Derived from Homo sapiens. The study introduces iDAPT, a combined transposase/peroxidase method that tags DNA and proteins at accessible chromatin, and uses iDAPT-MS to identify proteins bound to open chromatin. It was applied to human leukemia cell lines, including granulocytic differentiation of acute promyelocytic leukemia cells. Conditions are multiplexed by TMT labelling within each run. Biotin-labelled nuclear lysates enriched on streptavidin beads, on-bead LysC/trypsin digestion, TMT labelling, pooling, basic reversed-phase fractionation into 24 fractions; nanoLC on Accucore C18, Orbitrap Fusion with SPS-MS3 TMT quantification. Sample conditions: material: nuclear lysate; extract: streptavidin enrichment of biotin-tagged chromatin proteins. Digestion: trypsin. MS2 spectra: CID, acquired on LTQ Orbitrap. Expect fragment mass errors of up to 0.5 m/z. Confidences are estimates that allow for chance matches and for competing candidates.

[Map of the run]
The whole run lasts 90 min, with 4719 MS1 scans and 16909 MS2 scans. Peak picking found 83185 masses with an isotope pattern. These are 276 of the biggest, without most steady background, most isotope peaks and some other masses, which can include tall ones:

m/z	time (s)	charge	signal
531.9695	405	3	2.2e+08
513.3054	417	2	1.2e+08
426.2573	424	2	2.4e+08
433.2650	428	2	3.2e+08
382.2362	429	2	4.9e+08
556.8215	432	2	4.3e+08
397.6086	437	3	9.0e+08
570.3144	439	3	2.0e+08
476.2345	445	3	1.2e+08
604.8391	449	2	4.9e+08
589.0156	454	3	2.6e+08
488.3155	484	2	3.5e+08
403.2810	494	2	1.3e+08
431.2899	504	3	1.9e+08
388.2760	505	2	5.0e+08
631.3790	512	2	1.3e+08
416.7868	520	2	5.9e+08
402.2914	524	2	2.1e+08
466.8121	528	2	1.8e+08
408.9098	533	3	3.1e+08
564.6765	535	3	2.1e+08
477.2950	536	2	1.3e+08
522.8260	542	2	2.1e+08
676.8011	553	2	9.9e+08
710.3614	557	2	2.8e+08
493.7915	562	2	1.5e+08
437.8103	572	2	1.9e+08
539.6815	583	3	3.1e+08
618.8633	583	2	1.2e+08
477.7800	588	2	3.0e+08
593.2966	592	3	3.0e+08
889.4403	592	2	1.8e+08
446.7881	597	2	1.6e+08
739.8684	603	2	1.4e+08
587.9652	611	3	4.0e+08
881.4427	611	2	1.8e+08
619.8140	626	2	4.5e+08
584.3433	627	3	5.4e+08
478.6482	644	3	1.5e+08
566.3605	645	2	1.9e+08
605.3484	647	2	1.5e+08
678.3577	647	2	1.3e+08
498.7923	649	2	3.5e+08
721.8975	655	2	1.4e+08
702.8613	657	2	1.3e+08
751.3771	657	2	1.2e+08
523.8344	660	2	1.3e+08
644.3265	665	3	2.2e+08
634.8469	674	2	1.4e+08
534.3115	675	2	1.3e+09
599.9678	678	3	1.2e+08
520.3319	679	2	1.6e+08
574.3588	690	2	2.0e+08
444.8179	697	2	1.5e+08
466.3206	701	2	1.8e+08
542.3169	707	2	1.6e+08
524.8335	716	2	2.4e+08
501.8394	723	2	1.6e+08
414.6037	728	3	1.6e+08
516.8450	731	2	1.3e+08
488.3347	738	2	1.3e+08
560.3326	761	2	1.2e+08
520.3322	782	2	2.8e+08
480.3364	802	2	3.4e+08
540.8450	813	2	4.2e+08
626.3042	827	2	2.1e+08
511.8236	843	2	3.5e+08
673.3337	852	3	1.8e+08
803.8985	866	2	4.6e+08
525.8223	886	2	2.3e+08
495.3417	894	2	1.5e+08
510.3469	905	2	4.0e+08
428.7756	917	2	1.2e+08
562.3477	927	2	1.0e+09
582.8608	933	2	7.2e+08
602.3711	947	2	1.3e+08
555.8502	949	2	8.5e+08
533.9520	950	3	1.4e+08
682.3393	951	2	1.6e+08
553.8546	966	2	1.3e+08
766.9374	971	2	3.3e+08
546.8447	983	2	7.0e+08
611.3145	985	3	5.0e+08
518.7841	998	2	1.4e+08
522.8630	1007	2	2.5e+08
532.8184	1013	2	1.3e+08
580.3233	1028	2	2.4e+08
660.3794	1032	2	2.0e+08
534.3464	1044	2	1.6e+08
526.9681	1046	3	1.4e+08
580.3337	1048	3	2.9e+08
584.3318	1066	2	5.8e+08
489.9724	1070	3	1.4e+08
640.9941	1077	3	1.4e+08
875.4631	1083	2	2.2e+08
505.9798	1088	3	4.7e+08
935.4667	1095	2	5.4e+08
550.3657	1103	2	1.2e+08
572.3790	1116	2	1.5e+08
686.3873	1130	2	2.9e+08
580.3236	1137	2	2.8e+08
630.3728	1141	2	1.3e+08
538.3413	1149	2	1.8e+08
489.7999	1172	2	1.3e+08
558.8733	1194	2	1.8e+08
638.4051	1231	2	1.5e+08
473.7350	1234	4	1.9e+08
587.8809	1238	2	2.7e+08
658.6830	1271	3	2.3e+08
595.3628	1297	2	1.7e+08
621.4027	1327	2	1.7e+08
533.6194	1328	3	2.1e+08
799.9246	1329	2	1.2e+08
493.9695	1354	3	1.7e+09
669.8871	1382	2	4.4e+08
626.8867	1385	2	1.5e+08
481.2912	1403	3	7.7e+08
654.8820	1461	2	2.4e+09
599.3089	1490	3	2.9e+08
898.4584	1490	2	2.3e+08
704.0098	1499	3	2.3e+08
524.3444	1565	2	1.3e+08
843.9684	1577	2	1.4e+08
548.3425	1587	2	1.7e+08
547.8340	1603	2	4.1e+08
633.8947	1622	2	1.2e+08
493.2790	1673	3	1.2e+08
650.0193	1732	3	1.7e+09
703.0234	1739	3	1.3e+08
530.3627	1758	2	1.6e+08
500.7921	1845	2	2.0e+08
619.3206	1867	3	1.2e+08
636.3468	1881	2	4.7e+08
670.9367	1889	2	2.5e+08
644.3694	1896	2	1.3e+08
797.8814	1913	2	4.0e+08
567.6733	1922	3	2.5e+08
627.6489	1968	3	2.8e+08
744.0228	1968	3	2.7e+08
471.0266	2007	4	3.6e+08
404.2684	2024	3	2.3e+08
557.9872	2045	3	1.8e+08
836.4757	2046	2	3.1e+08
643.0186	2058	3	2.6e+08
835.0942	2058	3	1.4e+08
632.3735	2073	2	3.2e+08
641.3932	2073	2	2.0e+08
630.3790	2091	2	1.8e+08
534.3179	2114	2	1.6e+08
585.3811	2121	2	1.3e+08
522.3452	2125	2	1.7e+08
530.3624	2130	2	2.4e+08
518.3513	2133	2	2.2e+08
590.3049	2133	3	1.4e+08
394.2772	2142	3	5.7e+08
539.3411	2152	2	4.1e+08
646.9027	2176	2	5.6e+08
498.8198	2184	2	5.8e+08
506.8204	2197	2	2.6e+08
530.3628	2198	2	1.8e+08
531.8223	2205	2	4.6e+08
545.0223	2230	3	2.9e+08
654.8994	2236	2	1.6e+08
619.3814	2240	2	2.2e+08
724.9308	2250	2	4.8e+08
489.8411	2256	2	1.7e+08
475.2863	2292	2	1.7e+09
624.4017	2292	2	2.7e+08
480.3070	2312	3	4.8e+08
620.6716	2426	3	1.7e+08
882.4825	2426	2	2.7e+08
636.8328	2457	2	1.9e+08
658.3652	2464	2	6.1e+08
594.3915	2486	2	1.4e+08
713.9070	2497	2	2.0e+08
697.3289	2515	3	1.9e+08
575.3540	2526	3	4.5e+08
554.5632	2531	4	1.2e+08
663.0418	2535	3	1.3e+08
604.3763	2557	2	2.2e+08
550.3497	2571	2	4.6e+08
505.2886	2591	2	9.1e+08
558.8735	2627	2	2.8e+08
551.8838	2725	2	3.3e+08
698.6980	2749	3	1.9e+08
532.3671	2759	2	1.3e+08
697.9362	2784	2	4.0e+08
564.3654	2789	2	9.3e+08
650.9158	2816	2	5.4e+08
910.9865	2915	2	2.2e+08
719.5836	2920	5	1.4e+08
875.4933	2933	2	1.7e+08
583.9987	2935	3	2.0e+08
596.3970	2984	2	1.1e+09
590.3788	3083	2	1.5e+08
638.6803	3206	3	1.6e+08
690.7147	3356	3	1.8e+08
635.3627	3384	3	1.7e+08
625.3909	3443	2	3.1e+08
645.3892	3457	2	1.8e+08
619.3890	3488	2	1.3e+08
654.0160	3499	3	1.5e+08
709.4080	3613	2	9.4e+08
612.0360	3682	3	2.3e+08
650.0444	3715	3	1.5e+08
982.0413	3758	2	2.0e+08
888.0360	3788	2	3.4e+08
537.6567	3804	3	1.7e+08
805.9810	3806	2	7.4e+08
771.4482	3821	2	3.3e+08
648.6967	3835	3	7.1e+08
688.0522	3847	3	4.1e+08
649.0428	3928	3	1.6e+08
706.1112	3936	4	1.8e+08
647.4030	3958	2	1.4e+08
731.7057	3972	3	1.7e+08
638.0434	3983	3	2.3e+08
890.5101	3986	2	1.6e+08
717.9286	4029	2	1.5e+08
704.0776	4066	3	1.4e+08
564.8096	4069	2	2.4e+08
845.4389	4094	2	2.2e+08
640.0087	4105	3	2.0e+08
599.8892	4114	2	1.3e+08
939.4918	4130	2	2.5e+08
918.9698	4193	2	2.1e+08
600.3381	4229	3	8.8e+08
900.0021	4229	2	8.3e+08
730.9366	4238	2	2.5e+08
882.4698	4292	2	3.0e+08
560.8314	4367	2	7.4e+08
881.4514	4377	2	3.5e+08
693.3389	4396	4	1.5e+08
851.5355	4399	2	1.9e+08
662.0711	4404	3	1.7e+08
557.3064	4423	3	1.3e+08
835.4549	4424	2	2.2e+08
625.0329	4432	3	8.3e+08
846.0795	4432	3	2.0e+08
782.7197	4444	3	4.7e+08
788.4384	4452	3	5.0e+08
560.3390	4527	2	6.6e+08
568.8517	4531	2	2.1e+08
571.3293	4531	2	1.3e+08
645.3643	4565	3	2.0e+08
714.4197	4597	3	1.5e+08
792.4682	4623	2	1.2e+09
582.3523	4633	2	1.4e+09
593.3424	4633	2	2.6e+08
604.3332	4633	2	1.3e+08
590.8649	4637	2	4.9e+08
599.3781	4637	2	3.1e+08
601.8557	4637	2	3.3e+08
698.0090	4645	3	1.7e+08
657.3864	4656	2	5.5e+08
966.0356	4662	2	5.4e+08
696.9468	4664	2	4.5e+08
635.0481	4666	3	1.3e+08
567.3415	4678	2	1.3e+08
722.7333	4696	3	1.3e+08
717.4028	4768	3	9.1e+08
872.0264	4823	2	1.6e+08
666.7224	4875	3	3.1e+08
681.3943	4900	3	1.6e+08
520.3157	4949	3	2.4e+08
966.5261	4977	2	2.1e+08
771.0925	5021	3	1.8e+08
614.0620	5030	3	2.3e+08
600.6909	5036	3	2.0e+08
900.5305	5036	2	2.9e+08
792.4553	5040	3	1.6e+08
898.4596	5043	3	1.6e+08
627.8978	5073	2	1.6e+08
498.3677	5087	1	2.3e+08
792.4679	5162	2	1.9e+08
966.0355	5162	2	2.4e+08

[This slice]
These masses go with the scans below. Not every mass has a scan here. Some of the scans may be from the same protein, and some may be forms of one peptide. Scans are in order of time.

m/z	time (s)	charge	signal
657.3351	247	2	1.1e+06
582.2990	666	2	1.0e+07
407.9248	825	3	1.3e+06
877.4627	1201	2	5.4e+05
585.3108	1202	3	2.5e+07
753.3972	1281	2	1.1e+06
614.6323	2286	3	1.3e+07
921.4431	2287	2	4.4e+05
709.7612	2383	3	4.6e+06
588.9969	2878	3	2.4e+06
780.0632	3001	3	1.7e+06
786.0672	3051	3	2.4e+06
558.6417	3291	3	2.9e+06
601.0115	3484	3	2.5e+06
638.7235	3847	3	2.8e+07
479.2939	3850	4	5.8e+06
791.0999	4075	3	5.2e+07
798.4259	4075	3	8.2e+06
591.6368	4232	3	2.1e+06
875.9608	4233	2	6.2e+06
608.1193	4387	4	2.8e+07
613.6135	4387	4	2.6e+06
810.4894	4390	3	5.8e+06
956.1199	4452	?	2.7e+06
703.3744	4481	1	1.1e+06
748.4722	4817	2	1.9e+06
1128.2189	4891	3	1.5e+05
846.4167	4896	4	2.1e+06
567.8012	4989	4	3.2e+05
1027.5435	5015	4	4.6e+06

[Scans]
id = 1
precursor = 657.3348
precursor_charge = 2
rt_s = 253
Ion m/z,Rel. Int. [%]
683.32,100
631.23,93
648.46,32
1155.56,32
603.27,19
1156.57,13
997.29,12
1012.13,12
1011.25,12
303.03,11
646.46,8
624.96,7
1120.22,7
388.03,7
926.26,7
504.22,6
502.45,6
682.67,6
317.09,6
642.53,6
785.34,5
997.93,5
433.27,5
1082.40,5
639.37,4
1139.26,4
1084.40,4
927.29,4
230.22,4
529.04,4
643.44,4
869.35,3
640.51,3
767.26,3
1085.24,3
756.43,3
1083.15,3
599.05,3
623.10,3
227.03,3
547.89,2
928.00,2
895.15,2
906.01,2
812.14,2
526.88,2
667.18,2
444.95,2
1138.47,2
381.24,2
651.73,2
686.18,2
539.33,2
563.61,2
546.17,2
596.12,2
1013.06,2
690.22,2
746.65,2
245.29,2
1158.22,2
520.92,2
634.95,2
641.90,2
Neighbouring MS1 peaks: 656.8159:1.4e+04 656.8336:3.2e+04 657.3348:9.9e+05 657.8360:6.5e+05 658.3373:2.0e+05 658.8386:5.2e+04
Assignments:
683.32 y_7
631.23 b_5
648.46 precursor-H2O^2
603.27 a_5
997.29 y_11
1011.25 b_9
303.03 y_3
388.03 b_2
926.26 y_10
317.09 b_1
785.34 b_7
1082.40 b_10
927.29 y_10 13C
529.04 y_5
869.35 y_9
767.26 b_7-H2O
812.14 y_8
Candidate: (tmt)-SAGGEPGPEAGR
Match confidence: near certain
Source protein: Protein Wiz (WIZ, O95785)

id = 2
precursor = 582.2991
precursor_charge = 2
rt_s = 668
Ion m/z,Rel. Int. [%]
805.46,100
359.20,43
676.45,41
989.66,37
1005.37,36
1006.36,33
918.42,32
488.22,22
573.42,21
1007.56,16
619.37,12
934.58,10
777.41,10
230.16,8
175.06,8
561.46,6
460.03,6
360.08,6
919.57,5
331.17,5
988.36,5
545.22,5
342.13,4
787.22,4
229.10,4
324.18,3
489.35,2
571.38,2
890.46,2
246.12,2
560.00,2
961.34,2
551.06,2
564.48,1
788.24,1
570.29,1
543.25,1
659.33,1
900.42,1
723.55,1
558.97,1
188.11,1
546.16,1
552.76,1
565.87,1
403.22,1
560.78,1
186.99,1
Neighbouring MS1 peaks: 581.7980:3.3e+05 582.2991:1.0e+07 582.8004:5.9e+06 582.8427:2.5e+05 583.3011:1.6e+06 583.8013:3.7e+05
Assignments:
805.46 y_7
359.20 y_3 or b_1
676.45 y_6
989.66 b_7
918.42 b_6
488.22 b_2 or y_4
573.42 precursor-H2O^2
619.37 b_3
777.41 a_5
175.06 y_1
919.57 b_6 13C
331.17 a_1
545.22 y_5
342.13 y_3-NH3
229.10 y_2-NH3
890.46 a_6
546.16 y_5 13C
Candidate: (tmt)-EEMGELAR
Match confidence: near certain
Source protein: Unconventional myosin-XVIIIa (MYO18A, Q92614)

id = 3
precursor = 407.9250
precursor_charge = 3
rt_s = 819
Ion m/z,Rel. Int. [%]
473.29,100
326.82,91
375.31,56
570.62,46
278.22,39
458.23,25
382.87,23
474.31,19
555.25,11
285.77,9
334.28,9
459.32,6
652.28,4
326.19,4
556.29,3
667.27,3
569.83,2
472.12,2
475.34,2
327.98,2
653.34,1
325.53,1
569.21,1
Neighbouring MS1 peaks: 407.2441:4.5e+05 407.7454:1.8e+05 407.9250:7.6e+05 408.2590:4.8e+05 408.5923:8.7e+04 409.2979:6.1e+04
Assignments:
473.29 y_2
326.82 b_4^2
375.31 b_5^2
278.22 b_3^2
458.23 b_2
382.87 y_5^2
474.31 y_2 13C
555.25 b_3
285.77 y_3^2
334.28 y_4^2
459.32 b_2 13C
652.28 b_4
556.29 b_3 13C
667.27 y_4
653.34 b_4 13C
Candidate: (tmt)-EVPPPPK(tmt)
Match confidence: near certain
Source protein: Protein SON (SON, P18583) (or a close relative)

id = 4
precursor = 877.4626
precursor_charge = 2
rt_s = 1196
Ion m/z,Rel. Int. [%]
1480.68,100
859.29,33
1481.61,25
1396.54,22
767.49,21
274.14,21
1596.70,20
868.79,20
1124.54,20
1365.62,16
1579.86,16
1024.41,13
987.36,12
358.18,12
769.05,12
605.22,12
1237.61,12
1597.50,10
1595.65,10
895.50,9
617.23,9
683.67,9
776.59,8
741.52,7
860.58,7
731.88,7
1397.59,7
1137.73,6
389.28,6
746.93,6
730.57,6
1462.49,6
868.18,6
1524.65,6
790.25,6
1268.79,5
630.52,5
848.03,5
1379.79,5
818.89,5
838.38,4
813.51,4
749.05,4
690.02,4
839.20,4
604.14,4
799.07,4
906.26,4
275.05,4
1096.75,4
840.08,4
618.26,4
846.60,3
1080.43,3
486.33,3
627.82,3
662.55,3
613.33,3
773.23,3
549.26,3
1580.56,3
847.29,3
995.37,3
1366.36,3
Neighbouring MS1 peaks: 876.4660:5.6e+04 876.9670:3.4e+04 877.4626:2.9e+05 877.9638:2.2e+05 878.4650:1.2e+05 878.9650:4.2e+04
Assignments:
1480.68 b_10
859.29 b_5
1481.61 b_10 13C
1396.54 y_11
767.49 y_6
274.14 y_2
1124.54 b_7
1365.62 b_9
1579.86 b_11
1024.41 y_8
987.36 b_6
358.18 b_1
1237.61 b_8
895.50 y_7
617.23 b_3
683.67 b_9^2
1397.59 y_11 13C
1137.73 y_9
389.28 y_3
630.52 y_5
618.26 b_3 13C
486.33 b_2
613.33 y_5-NH3
Candidate: (tmt)-QQMLEQHLQDVR
Match confidence: near certain
Source protein: Signal transducer and activator of transcription 3 (STAT3, P40763)

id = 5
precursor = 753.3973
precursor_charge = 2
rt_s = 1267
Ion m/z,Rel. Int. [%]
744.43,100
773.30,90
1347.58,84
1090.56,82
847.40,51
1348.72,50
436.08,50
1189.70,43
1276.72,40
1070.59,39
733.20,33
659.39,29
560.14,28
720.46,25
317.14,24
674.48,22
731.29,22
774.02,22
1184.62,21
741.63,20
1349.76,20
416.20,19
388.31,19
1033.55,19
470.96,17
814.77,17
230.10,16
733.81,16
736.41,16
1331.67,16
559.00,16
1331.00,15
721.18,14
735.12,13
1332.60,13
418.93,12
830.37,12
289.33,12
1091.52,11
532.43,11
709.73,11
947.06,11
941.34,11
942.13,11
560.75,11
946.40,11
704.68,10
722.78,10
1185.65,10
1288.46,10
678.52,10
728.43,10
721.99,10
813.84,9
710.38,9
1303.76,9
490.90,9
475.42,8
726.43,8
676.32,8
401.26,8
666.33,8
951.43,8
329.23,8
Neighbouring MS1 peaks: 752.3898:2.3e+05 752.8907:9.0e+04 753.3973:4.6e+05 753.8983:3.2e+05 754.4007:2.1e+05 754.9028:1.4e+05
Assignments:
744.43 precursor-H2O^2
773.30 b_6
1090.56 y_10
847.40 y_7
436.08 y_3
1189.70 y_11
1070.59 b_9
733.20 y_6
659.39 b_5
560.14 b_4
317.14 b_1
1184.62 b_10
416.20 b_2
388.31 a_2
1033.55 y_9
1331.67 b_11
1332.60 b_11 13C
830.37 y_7-NH3
289.33 a_1
1091.52 y_10 13C
532.43 a_4
941.34 b_8
946.40 y_8
1185.65 b_10 13C
666.33 b_11^2
Candidate: (tmt)-SVGSVNPAENFR
Match confidence: near certain
Source protein: X-ray repair cross-complementing protein 5 (XRCC5, P13010)

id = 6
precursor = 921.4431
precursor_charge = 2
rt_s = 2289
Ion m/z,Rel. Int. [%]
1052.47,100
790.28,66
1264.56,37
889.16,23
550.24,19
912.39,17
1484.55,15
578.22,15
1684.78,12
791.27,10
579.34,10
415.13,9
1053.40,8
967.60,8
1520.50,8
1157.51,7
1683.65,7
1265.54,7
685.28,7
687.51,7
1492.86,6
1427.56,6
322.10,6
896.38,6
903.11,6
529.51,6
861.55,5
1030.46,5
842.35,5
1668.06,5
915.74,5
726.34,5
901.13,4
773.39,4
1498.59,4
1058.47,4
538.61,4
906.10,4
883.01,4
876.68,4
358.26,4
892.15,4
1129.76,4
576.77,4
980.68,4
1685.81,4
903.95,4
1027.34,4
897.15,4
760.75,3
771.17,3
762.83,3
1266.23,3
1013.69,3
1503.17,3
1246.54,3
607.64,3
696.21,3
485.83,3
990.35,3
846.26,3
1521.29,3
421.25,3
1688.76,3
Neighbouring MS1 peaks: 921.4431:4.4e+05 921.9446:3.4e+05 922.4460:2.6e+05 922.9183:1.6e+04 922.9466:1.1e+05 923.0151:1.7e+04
Assignments:
1052.47 y_8
790.28 b_5
1264.56 y_10
550.24 a_3
912.39 precursor-H2O^2
1484.55 y_12
578.22 b_3
791.27 b_5 13C
415.13 b_2
1053.40 y_8 13C
1520.50 b_11
1157.51 b_8
1265.54 y_10 13C
685.28 y_5
1427.56 y_11
322.10 y_2
1030.46 a_7
773.39 b_5-NH3
1058.47 b_7
358.26 b_1
1246.54 y_10-H2O
Candidate: (tmt)-QGYPDHMVFSEFR
Match confidence: near certain
Source protein: Unconventional myosin-XVIIIa (MYO18A, Q92614)

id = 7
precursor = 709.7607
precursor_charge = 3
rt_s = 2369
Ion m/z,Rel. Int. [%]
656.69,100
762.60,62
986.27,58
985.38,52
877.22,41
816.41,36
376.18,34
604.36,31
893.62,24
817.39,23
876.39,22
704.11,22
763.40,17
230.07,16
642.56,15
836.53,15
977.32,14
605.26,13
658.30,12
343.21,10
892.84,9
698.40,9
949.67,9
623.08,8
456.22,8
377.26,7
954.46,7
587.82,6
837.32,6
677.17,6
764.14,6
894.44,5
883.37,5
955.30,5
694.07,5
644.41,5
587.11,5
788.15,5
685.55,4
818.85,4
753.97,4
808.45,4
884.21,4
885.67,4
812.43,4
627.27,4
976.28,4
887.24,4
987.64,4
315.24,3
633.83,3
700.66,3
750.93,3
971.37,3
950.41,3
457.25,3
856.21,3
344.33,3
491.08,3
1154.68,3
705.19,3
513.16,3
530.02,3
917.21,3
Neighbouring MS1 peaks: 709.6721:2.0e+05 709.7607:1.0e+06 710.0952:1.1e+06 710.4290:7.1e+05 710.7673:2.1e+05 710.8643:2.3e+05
Assignments:
656.69 b_9^2
762.60 b_11^2
816.41 y_5
376.18 y_1
604.36 y_3
817.39 y_5 13C
876.39 b_13^2
704.11 precursor-H2O^3
836.53 y_12^2
605.26 y_3 13C
658.30 y_8^2
343.21 b_1
892.84 y_13^2
698.40 b_5
623.08 y_7^2
456.22 b_2
377.26 y_1 13C
954.46 b_8
955.30 b_8 13C
812.43 b_6
627.27 b_4
315.24 a_1
750.93 y_10^2
457.25 b_2 13C
Candidate: (tmt)-LIGNANAAK(tmt)PDLDK(tmt)
Match confidence: near certain
Source protein: Mitochondrial import receptor subunit TOM70 (TOMM70, O94826)

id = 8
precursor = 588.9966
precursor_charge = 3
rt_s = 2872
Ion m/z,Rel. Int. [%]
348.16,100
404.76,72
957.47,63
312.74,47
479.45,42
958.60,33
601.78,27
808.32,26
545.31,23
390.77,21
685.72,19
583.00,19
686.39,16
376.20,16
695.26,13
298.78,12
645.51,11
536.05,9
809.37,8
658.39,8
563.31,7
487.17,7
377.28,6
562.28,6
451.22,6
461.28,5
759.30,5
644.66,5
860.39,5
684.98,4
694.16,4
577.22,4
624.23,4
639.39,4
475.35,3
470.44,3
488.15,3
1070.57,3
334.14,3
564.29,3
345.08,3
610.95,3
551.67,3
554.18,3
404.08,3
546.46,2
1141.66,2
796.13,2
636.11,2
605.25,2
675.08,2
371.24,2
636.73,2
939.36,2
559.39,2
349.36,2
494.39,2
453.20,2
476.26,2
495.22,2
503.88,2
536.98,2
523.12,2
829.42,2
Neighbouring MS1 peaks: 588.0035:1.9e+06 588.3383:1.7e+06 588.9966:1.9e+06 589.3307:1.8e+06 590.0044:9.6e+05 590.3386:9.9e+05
Assignments:
348.16 b_5^2
404.76 b_6^2
957.47 y_9
312.74 b_4^2
479.45 y_9^2
958.60 y_9 13C
601.78 b_10-H2O^2
808.32 b_6
545.31 y_5
583.00 precursor-H2O^3
695.26 b_5
536.05 y_10^2
809.37 b_6 13C
658.39 y_6
487.17 b_3
759.30 y_7
860.39 y_8
624.23 b_4
639.39 b_11^2
1070.57 y_10
345.08 b_1
610.95 b_10^2
554.18 b_9^2
546.46 y_5 13C
1141.66 y_11
Candidate: (tmt)-N(deam)AAHALPTTLGALER
Match confidence: very likely
Source protein: Procollagen galactosyltransferase 1 (COLGALT1, Q8NBJ5)

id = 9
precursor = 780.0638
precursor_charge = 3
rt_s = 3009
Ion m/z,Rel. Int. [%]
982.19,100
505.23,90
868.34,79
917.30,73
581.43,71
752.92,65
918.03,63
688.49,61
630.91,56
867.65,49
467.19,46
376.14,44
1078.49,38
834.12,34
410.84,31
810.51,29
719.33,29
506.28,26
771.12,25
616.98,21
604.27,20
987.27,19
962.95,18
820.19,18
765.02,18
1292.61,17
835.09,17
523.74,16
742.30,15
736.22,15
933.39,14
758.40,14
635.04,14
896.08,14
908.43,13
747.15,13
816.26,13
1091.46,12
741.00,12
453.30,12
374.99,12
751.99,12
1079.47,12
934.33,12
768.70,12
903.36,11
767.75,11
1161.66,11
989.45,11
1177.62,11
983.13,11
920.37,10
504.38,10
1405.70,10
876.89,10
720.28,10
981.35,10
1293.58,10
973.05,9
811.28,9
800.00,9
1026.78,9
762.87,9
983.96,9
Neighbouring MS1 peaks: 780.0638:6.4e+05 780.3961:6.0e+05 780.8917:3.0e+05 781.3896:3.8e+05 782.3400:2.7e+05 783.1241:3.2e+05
Assignments:
982.19 b_16^2
505.23 y_2
868.34 b_14^2
917.30 b_15^2
581.43 b_9^2
752.92 b_12^2
688.49 b_11^2
630.91 b_10^2
467.19 b_7^2
376.14 y_1
1078.49 y_7
410.84 b_6^2
810.51 b_13^2
719.33 y_4
506.28 y_2 13C
604.27 y_3
820.19 b_6
1292.61 y_9
523.74 b_8^2
933.39 b_7
908.43 b_15-H2O^2
374.99 b_5^2
1079.47 y_7 13C
1161.66 b_9
1177.62 y_8
1405.70 y_10
720.28 y_4 13C
1293.58 y_9 13C
973.05 b_16-H2O^2
Candidate: (tmt)-LD(-h2o)HDGAILDVDEDDVEK(tmt)
Match confidence: toss-up
Next best: (tmt)-LDHD(-h2o)GAILDVDEDDVEK(tmt) - toss-up
Source protein: Unconventional myosin-XVIIIa (MYO18A, Q92614)

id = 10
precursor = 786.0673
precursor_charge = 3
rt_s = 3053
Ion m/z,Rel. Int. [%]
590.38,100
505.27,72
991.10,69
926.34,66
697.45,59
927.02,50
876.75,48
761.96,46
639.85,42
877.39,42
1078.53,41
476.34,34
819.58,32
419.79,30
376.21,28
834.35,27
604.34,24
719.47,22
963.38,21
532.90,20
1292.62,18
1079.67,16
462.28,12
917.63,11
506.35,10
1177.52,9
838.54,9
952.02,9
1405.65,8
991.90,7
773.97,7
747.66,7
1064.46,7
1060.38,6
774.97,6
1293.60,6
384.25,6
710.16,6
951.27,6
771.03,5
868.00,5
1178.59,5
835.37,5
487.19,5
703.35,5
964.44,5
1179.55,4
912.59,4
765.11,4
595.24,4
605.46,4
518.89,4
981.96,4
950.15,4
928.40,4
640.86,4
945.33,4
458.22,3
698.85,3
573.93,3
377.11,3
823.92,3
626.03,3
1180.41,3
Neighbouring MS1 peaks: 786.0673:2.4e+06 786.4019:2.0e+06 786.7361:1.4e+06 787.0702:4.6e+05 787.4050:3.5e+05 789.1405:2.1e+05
Assignments:
590.38 b_9^2
505.27 y_2
991.10 b_16^2
926.34 b_15^2
697.45 b_11^2
876.75 b_14^2
761.96 b_12^2
639.85 b_10^2
1078.53 y_7
476.34 b_7^2
819.58 b_13^2
419.79 b_6^2
376.21 y_1
834.35 y_5
604.34 y_3
719.47 y_4
963.38 y_6
532.90 b_8^2
1292.62 y_9
1079.67 y_7 13C
917.63 b_15-H2O^2
506.35 y_2 13C
1177.52 y_8
838.54 b_6
1405.65 y_10
1064.46 b_8
1060.38 y_7-H2O
1293.60 y_9 13C
384.25 b_5^2
710.16 b_4
1178.59 y_8 13C
835.37 y_5 13C
487.19 y_2-H2O
703.35 y_10^2
964.44 y_6 13C
595.24 b_3
605.46 y_3 13C
950.15 y_15^2
458.22 b_2
377.11 y_1 13C
823.92 y_13^2
Candidate: (tmt)-LDHDGAILDVDEDDVEK(tmt)
Match confidence: near certain
Source protein: Unconventional myosin-XVIIIa (MYO18A, Q92614)

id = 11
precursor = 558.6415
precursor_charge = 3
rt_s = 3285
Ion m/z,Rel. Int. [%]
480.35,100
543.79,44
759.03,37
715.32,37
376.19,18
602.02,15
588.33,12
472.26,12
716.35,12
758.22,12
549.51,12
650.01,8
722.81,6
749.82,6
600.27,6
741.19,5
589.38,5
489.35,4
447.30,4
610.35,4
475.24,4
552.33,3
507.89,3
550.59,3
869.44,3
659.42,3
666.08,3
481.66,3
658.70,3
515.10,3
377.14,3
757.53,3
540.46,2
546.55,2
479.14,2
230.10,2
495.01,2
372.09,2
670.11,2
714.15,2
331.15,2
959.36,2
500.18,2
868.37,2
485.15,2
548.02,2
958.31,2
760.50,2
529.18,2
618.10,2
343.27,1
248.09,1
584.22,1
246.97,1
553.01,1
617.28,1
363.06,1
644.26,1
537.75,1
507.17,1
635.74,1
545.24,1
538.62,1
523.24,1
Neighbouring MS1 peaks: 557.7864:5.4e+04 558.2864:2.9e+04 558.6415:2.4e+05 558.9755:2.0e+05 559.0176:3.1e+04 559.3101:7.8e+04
Assignments:
480.35 y_6^2
543.79 b_8^2
715.32 b_5
376.19 y_1
602.02 y_9^2
588.33 y_3
472.26 b_2
716.35 b_5 13C
589.38 y_3 13C
475.24 y_2
377.14 y_1 13C
Candidate: (tmt)-LEAGDYADLVK(tmt) with a sodium ion in place of a proton (+21.982 Da) (unlocalised)
Match confidence: very likely
Source protein: Cytoskeleton-associated protein 5 (CKAP5, Q14008)

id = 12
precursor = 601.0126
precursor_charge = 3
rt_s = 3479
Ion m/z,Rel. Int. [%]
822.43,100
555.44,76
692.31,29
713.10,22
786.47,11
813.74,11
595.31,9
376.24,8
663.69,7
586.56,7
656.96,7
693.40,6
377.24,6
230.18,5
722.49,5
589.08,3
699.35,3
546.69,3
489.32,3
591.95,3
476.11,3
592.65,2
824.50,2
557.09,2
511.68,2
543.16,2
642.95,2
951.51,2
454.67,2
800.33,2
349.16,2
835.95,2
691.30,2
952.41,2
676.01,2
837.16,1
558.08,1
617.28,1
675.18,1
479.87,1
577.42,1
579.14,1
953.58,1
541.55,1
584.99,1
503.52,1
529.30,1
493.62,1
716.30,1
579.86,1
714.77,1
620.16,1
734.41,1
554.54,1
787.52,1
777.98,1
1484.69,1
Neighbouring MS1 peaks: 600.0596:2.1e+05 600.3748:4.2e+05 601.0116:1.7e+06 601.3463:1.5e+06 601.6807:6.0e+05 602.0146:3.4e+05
Assignments: no assignments
Candidate: no peptide assigned

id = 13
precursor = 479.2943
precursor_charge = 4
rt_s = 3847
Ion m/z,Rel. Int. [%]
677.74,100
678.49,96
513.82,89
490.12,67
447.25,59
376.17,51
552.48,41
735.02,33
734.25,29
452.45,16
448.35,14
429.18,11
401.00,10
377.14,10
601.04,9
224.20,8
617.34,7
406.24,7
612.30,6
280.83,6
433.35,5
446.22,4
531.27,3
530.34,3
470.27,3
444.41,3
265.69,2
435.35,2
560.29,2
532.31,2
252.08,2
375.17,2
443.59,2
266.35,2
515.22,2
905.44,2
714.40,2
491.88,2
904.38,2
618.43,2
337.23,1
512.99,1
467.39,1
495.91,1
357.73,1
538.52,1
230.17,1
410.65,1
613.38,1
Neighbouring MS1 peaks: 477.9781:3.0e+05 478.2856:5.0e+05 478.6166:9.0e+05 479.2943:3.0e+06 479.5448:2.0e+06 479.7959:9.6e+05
Assignments:
677.74 b_12^2
447.25 y_2
376.17 y_1
552.48 b_9^2
734.25 b_13^2
448.35 y_2 13C
429.18 y_2-H2O
377.14 y_1 13C
601.04 b_10^2
224.20 y_2^2
617.34 y_4
406.24 y_6^2
612.30 b_4
280.83 y_3^2
560.29 y_3
618.43 y_4 13C
613.38 b_4 13C
Candidate: (tmt)-GLPDAHLGLPPGLAK(tmt)
Match confidence: near certain
Source protein: Protein Wiz (WIZ, O95785)

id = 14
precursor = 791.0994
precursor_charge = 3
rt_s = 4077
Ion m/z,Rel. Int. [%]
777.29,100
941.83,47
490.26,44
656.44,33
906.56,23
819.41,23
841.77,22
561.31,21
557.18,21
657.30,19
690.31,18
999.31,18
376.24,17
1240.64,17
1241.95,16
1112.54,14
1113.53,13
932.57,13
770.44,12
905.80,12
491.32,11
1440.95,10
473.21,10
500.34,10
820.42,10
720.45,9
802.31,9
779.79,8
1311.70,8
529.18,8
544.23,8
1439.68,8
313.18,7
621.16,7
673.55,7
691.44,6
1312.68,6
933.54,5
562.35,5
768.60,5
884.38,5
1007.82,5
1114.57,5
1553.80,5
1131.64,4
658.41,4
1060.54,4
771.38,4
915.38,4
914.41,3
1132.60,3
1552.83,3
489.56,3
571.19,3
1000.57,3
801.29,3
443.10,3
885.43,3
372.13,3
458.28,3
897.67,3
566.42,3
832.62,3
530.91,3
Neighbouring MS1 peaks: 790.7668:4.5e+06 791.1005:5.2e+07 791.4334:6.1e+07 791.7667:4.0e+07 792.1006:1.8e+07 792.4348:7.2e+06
Assignments:
777.29 b_12^2
941.83 b_15^2
490.26 y_2
656.44 b_10^2
819.41 y_5
841.77 b_13^2
561.31 y_3
557.18 b_8^2 or y_8-H2O^2
690.31 y_4
376.24 y_1
1240.64 b_9
1112.54 b_8
932.57 y_6
770.44 b_5
905.80 b_14^2
491.32 y_2 13C
473.21 y_2-NH3
500.34 b_7^2
820.42 y_5 13C
720.45 b_11^2
802.31 y_5-NH3
1311.70 b_10
529.18 b_3
544.23 y_3-NH3
1439.68 b_11
691.44 y_4 13C
1312.68 b_10 13C
933.54 y_6 13C
562.35 y_3 13C
884.38 b_6
1131.64 y_8
1060.54 y_7
771.38 b_5 13C
915.38 y_6-NH3
914.41 y_6-H2O
1132.60 y_8 13C
1552.83 b_12
885.43 b_6 13C
458.28 b_2
566.42 y_8^2
530.91 y_7^2
Candidate: (tmt)-DLAQINDLQAQLEEANK(tmt)
Match confidence: near certain
Source protein: Unconventional myosin-XVIIIa (MYO18A, Q92614)

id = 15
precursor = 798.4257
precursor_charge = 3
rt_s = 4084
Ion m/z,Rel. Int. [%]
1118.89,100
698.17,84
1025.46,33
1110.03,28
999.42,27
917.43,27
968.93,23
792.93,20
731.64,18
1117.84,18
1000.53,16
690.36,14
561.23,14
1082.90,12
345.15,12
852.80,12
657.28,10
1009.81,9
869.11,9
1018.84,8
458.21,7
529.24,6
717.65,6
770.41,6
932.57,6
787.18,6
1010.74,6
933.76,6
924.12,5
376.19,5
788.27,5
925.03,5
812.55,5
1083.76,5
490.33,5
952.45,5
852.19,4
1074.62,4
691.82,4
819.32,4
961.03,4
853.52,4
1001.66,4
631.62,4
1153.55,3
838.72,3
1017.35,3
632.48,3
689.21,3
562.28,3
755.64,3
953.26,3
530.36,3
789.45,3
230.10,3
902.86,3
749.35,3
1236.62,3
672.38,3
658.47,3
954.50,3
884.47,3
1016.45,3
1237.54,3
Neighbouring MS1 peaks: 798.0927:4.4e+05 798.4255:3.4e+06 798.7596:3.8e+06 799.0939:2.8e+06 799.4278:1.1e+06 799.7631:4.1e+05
Assignments: no assignments
Candidate: unknown

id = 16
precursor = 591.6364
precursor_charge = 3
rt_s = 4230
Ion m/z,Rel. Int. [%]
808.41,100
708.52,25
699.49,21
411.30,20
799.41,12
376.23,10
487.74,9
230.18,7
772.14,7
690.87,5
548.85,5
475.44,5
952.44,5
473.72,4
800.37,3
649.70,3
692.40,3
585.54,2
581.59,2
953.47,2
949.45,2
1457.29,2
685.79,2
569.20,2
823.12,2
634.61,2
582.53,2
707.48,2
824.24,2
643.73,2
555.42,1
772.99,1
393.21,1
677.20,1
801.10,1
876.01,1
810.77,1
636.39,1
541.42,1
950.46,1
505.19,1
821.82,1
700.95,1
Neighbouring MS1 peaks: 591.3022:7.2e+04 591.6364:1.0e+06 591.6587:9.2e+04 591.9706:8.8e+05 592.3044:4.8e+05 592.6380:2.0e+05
Assignments: no assignments
Candidate: no peptide assigned

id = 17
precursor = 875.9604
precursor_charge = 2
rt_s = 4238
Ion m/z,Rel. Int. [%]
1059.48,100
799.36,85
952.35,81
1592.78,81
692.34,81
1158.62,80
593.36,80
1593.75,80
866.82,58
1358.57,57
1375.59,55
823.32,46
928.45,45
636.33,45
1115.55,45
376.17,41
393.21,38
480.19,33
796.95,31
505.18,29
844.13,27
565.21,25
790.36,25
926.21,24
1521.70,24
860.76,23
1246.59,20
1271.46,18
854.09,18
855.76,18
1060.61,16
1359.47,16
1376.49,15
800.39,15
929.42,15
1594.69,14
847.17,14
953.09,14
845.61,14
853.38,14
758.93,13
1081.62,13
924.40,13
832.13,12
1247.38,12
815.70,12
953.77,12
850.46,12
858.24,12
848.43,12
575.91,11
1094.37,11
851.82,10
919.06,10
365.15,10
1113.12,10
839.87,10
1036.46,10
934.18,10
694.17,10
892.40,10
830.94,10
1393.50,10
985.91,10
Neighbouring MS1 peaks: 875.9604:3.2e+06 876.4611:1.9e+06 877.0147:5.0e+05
Assignments:
1059.48 y_6
799.36 y_4
952.35 b_6
692.34 b_4
1158.62 y_7
593.36 b_3
866.82 precursor-H2O^2
1358.57 y_9
1375.59 b_9
823.32 b_5
928.45 y_5
636.33 y_3
1115.55 b_7
376.17 y_1
393.21 b_1
480.19 b_2
505.18 y_2
565.21 a_3
1246.59 b_8
1271.46 y_8
1060.61 y_6 13C
1359.47 y_9 13C
1376.49 b_9 13C
800.39 y_4 13C
929.42 y_5 13C
365.15 a_1
Candidate: (tmt)-YSLVMEYMEK(tmt)
Match confidence: near certain
Source protein: Receptor-interacting serine/threonine-protein kinase 1 (RIPK1, Q13546)

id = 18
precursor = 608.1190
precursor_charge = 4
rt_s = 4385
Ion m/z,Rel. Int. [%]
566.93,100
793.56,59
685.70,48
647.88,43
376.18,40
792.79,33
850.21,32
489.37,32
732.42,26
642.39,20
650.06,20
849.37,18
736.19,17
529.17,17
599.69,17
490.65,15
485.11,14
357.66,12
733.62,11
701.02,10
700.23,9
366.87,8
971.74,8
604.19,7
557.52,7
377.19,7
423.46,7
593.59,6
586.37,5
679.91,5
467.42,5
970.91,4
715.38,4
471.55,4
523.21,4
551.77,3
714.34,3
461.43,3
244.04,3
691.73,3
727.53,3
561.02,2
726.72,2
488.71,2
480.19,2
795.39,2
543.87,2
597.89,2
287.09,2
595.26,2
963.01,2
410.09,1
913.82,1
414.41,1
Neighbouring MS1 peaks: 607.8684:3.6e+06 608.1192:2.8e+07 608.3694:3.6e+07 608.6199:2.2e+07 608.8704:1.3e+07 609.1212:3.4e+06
Assignments:
793.56 y_12^2
376.18 y_1
792.79 b_10^2
489.37 y_2
732.42 y_4
650.06 b_7^2
736.19 b_9^2
733.62 y_4 13C
700.23 b_8^2
366.87 y_4^2
604.19 y_3
377.19 y_1 13C
593.59 b_6^2
586.37 y_3-H2O
970.91 b_13^2
714.34 y_4-H2O
Candidate: (tmt)-K(tmt)QELEVLTANIQDLK(tmt)
Match confidence: near certain
Source protein: Kinetochore protein Spc25 (SPC25, Q9HBM1)

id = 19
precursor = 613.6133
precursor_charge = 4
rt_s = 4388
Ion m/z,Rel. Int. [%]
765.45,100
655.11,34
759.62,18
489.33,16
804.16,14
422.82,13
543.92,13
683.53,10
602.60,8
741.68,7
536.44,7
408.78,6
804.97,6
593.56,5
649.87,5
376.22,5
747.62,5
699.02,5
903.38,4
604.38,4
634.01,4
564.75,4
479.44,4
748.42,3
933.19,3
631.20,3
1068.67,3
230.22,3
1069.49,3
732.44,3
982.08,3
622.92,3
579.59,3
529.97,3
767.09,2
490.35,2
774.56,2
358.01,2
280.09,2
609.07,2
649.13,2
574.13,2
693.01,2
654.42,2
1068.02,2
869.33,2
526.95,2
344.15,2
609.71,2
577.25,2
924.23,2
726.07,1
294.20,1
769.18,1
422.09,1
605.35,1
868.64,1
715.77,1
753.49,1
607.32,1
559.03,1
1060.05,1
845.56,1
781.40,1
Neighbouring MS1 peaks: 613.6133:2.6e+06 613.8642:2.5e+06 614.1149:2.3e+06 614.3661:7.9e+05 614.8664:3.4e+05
Assignments: no assignments
Candidate: not identified

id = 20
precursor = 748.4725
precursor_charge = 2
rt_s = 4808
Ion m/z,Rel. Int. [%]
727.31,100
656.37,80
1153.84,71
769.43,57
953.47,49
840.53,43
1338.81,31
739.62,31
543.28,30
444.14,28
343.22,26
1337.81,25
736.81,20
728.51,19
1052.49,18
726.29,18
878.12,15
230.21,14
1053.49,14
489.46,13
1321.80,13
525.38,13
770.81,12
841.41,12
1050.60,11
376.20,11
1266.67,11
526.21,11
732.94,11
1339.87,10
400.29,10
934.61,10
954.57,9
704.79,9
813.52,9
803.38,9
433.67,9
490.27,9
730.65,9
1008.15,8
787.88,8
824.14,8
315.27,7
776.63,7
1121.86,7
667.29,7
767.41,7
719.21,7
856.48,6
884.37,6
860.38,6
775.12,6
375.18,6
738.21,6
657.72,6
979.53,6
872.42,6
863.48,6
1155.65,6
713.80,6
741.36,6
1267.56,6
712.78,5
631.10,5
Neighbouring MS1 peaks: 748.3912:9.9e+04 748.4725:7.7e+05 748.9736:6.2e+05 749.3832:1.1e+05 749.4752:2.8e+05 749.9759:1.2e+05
Assignments:
727.31 y_7
656.37 b_4
1153.84 y_11
769.43 b_5
953.47 y_9
840.53 y_8
739.62 precursor-H2O^2
543.28 b_3
444.14 b_2
343.22 b_1
728.51 y_7 13C
1052.49 y_10
1053.49 y_10 13C
1321.80 b_11
525.38 b_3-H2O
841.41 y_8 13C
1050.60 b_8
954.57 y_9 13C
315.27 a_1
1121.86 b_9
375.18 y_3
979.53 b_7
741.36 a_5
Candidate: (tmt)-LTVLLPLAAAER
Match confidence: near certain
Source protein: Chondroitin sulfate synthase 2 (CHPF, Q8IZ52)

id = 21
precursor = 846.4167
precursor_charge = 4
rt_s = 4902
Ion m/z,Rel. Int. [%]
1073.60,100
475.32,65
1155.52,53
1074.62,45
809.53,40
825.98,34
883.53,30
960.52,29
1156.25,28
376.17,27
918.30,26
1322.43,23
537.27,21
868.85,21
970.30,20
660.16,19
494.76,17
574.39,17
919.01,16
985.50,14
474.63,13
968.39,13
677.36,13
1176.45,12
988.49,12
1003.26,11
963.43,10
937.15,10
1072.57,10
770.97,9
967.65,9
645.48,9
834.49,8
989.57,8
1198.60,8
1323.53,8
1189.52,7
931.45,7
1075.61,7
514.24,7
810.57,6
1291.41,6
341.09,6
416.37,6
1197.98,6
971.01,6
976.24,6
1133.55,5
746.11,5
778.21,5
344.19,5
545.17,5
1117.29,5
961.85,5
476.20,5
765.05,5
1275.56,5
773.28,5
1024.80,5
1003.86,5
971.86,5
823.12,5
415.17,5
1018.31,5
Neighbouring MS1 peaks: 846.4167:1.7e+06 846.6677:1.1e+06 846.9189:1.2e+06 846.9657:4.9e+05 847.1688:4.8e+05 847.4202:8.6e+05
Assignments:
1073.60 b_8
475.32 y_2
1155.52 y_19^2
1074.62 b_8 13C
809.53 b_13^2
825.98 y_13^2
883.53 y_14^2
960.52 b_7
376.17 y_1
537.27 b_8^2
494.76 y_7^2
574.39 y_3
985.50 y_16^2
677.36 b_5
988.49 y_7
645.48 y_4
989.57 y_7 13C
416.37 b_2
1197.98 b_20^2
1133.55 b_19^2
476.20 y_2 13C
Candidate: (tmt)-SVSSSPWLPQDGFDPSDYAEPMDAVVK(tmt)
Match confidence: near certain
Source protein: Rho GTPase-activating protein 35 (ARHGAP35, Q9NRY4)

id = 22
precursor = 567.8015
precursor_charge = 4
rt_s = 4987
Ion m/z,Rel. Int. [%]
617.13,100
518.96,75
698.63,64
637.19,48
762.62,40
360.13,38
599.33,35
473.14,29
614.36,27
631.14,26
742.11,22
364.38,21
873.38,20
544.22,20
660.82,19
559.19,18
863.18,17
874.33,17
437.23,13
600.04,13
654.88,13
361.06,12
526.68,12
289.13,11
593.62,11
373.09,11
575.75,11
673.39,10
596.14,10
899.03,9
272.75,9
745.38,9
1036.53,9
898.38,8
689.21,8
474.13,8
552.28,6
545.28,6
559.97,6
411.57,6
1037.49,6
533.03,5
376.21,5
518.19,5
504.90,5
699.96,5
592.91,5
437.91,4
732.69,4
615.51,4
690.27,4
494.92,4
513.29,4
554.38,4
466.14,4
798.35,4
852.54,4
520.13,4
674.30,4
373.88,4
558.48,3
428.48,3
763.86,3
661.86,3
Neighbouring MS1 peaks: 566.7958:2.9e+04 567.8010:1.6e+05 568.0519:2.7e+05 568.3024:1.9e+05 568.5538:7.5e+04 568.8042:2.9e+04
Assignments:
617.13 y_11^2
518.96 b_7^2
698.63 y_12^2
762.62 y_13^2
360.13 y_3
473.14 y_4
614.36 b_4
742.11 b_11^2
873.38 b_6
544.22 y_5
660.82 b_10^2
559.19 y_10-H2O^2
863.18 b_13^2
361.06 y_3 13C
289.13 y_2
673.39 y_6
272.75 y_5^2
745.38 b_5
1036.53 b_7
898.38 b_14^2
474.13 y_4 13C
545.28 y_5 13C
1037.49 b_7 13C
615.51 b_4 13C
513.29 b_3
798.35 b_12^2
674.30 y_6 13C
Candidate: (tmt)-LGLTMQYPEGYLEALANR
Match confidence: near certain
Source protein: E3 ubiquitin-protein ligase UHRF1 (UHRF1, Q96T88)

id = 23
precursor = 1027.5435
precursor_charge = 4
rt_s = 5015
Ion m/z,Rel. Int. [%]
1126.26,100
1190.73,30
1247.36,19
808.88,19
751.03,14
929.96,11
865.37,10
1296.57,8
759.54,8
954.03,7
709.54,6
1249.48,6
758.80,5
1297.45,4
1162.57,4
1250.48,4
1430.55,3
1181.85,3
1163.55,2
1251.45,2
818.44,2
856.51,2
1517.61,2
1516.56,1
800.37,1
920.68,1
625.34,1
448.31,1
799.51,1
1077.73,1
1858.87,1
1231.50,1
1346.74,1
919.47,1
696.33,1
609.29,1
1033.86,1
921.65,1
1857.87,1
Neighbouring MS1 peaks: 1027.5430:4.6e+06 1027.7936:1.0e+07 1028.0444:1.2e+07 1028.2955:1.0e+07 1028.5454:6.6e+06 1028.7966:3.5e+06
Assignments:
808.88 b_14^2
751.03 y_18^3
929.96 y_14^2 or b_16^2
865.37 b_15^2
1296.57 y_21^2
709.54 b_12^2
1249.48 b_10
758.80 b_13^2
1162.57 b_9
1250.48 b_10 13C
1163.55 b_9 13C
919.47 b_7
Candidate: (tmt)-AFGPSETNESPAVVLEPPVVSM(ox)EVSEPHILETLK(tmt)
Match confidence: likely
Source protein: Protein SON (SON, P18583), if the peptide is right

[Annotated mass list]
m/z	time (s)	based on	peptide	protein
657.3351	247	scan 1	(tmt)-SAGGEPGPEAGR	WIZ
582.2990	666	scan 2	(tmt)-EEMGELAR	MYO18A
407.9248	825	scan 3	(tmt)-EVPPPPK(tmt)	SON (or a close relative)
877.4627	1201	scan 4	(tmt)-QQMLEQHLQDVR	STAT3
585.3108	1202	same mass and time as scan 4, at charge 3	(tmt)-QQMLEQHLQDVR	STAT3
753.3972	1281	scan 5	(tmt)-SVGSVNPAENFR	XRCC5
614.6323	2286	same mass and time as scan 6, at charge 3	(tmt)-QGYPDHMVFSEFR	MYO18A
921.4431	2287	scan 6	(tmt)-QGYPDHMVFSEFR	MYO18A
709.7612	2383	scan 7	(tmt)-LIGNANAAK(tmt)PDLDK(tmt)	TOMM70
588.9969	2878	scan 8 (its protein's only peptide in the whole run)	(tmt)-N(deam)AAHALPTTLGALER	COLGALT1 (rests on one peptide)
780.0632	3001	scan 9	(tmt)-LD(-h2o)HDGAILDVDEDDVEK(tmt) (site uncertain)	MYO18A
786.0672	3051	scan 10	(tmt)-LDHDGAILDVDEDDVEK(tmt)	MYO18A
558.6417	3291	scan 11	(tmt)-LEAGDYADLVK(tmt) and a sodium ion in place of a proton (+21.982 Da), position not fixed by the fragments	CKAP5
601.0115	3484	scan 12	unknown	-
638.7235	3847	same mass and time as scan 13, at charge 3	(tmt)-GLPDAHLGLPPGLAK(tmt)	WIZ
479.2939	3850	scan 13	(tmt)-GLPDAHLGLPPGLAK(tmt)	WIZ
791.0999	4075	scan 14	(tmt)-DLAQINDLQAQLEEANK(tmt)	MYO18A
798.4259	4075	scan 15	unknown	-
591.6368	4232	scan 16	unknown	-
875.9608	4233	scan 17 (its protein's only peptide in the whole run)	(tmt)-YSLVMEYMEK(tmt)	RIPK1 (rests on one peptide)
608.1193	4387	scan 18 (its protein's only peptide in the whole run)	(tmt)-K(tmt)QELEVLTANIQDLK(tmt)	SPC25 (rests on one peptide)
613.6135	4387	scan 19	unknown	-
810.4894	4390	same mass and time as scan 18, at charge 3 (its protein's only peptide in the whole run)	(tmt)-K(tmt)QELEVLTANIQDLK(tmt)	SPC25 (rests on one peptide)
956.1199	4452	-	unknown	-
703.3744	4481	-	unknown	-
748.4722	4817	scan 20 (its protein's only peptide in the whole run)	(tmt)-LTVLLPLAAAER	CHPF (rests on one peptide)
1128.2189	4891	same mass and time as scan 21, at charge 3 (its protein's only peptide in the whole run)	(tmt)-SVSSSPWLPQDGFDPSDYAEPMDAVVK(tmt)	ARHGAP35 (rests on one peptide)
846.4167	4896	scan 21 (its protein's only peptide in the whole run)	(tmt)-SVSSSPWLPQDGFDPSDYAEPMDAVVK(tmt)	ARHGAP35 (rests on one peptide)
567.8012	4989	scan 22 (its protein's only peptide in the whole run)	(tmt)-LGLTMQYPEGYLEALANR	UHRF1 (rests on one peptide)
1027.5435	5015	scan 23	(tmt)-AFGPSETNESPAVVLEPPVVSM(ox)EVSEPHILETLK(tmt) (uncertain)	SON, if the peptide is right

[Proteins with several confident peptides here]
- Scans 1 and 13: 2 peptides of Protein Wiz (WIZ, O95785). These scans cover residues 919-933 and 1494-1505 of its 1651 residues.
- Scans 2, 6, 9, 10 and 14: 4 peptides of Unconventional myosin-XVIIIa (MYO18A, Q92614). These scans cover residues 382-398, 1110-1122, 1772-1788 and 1885-1892 of its 2054 residues.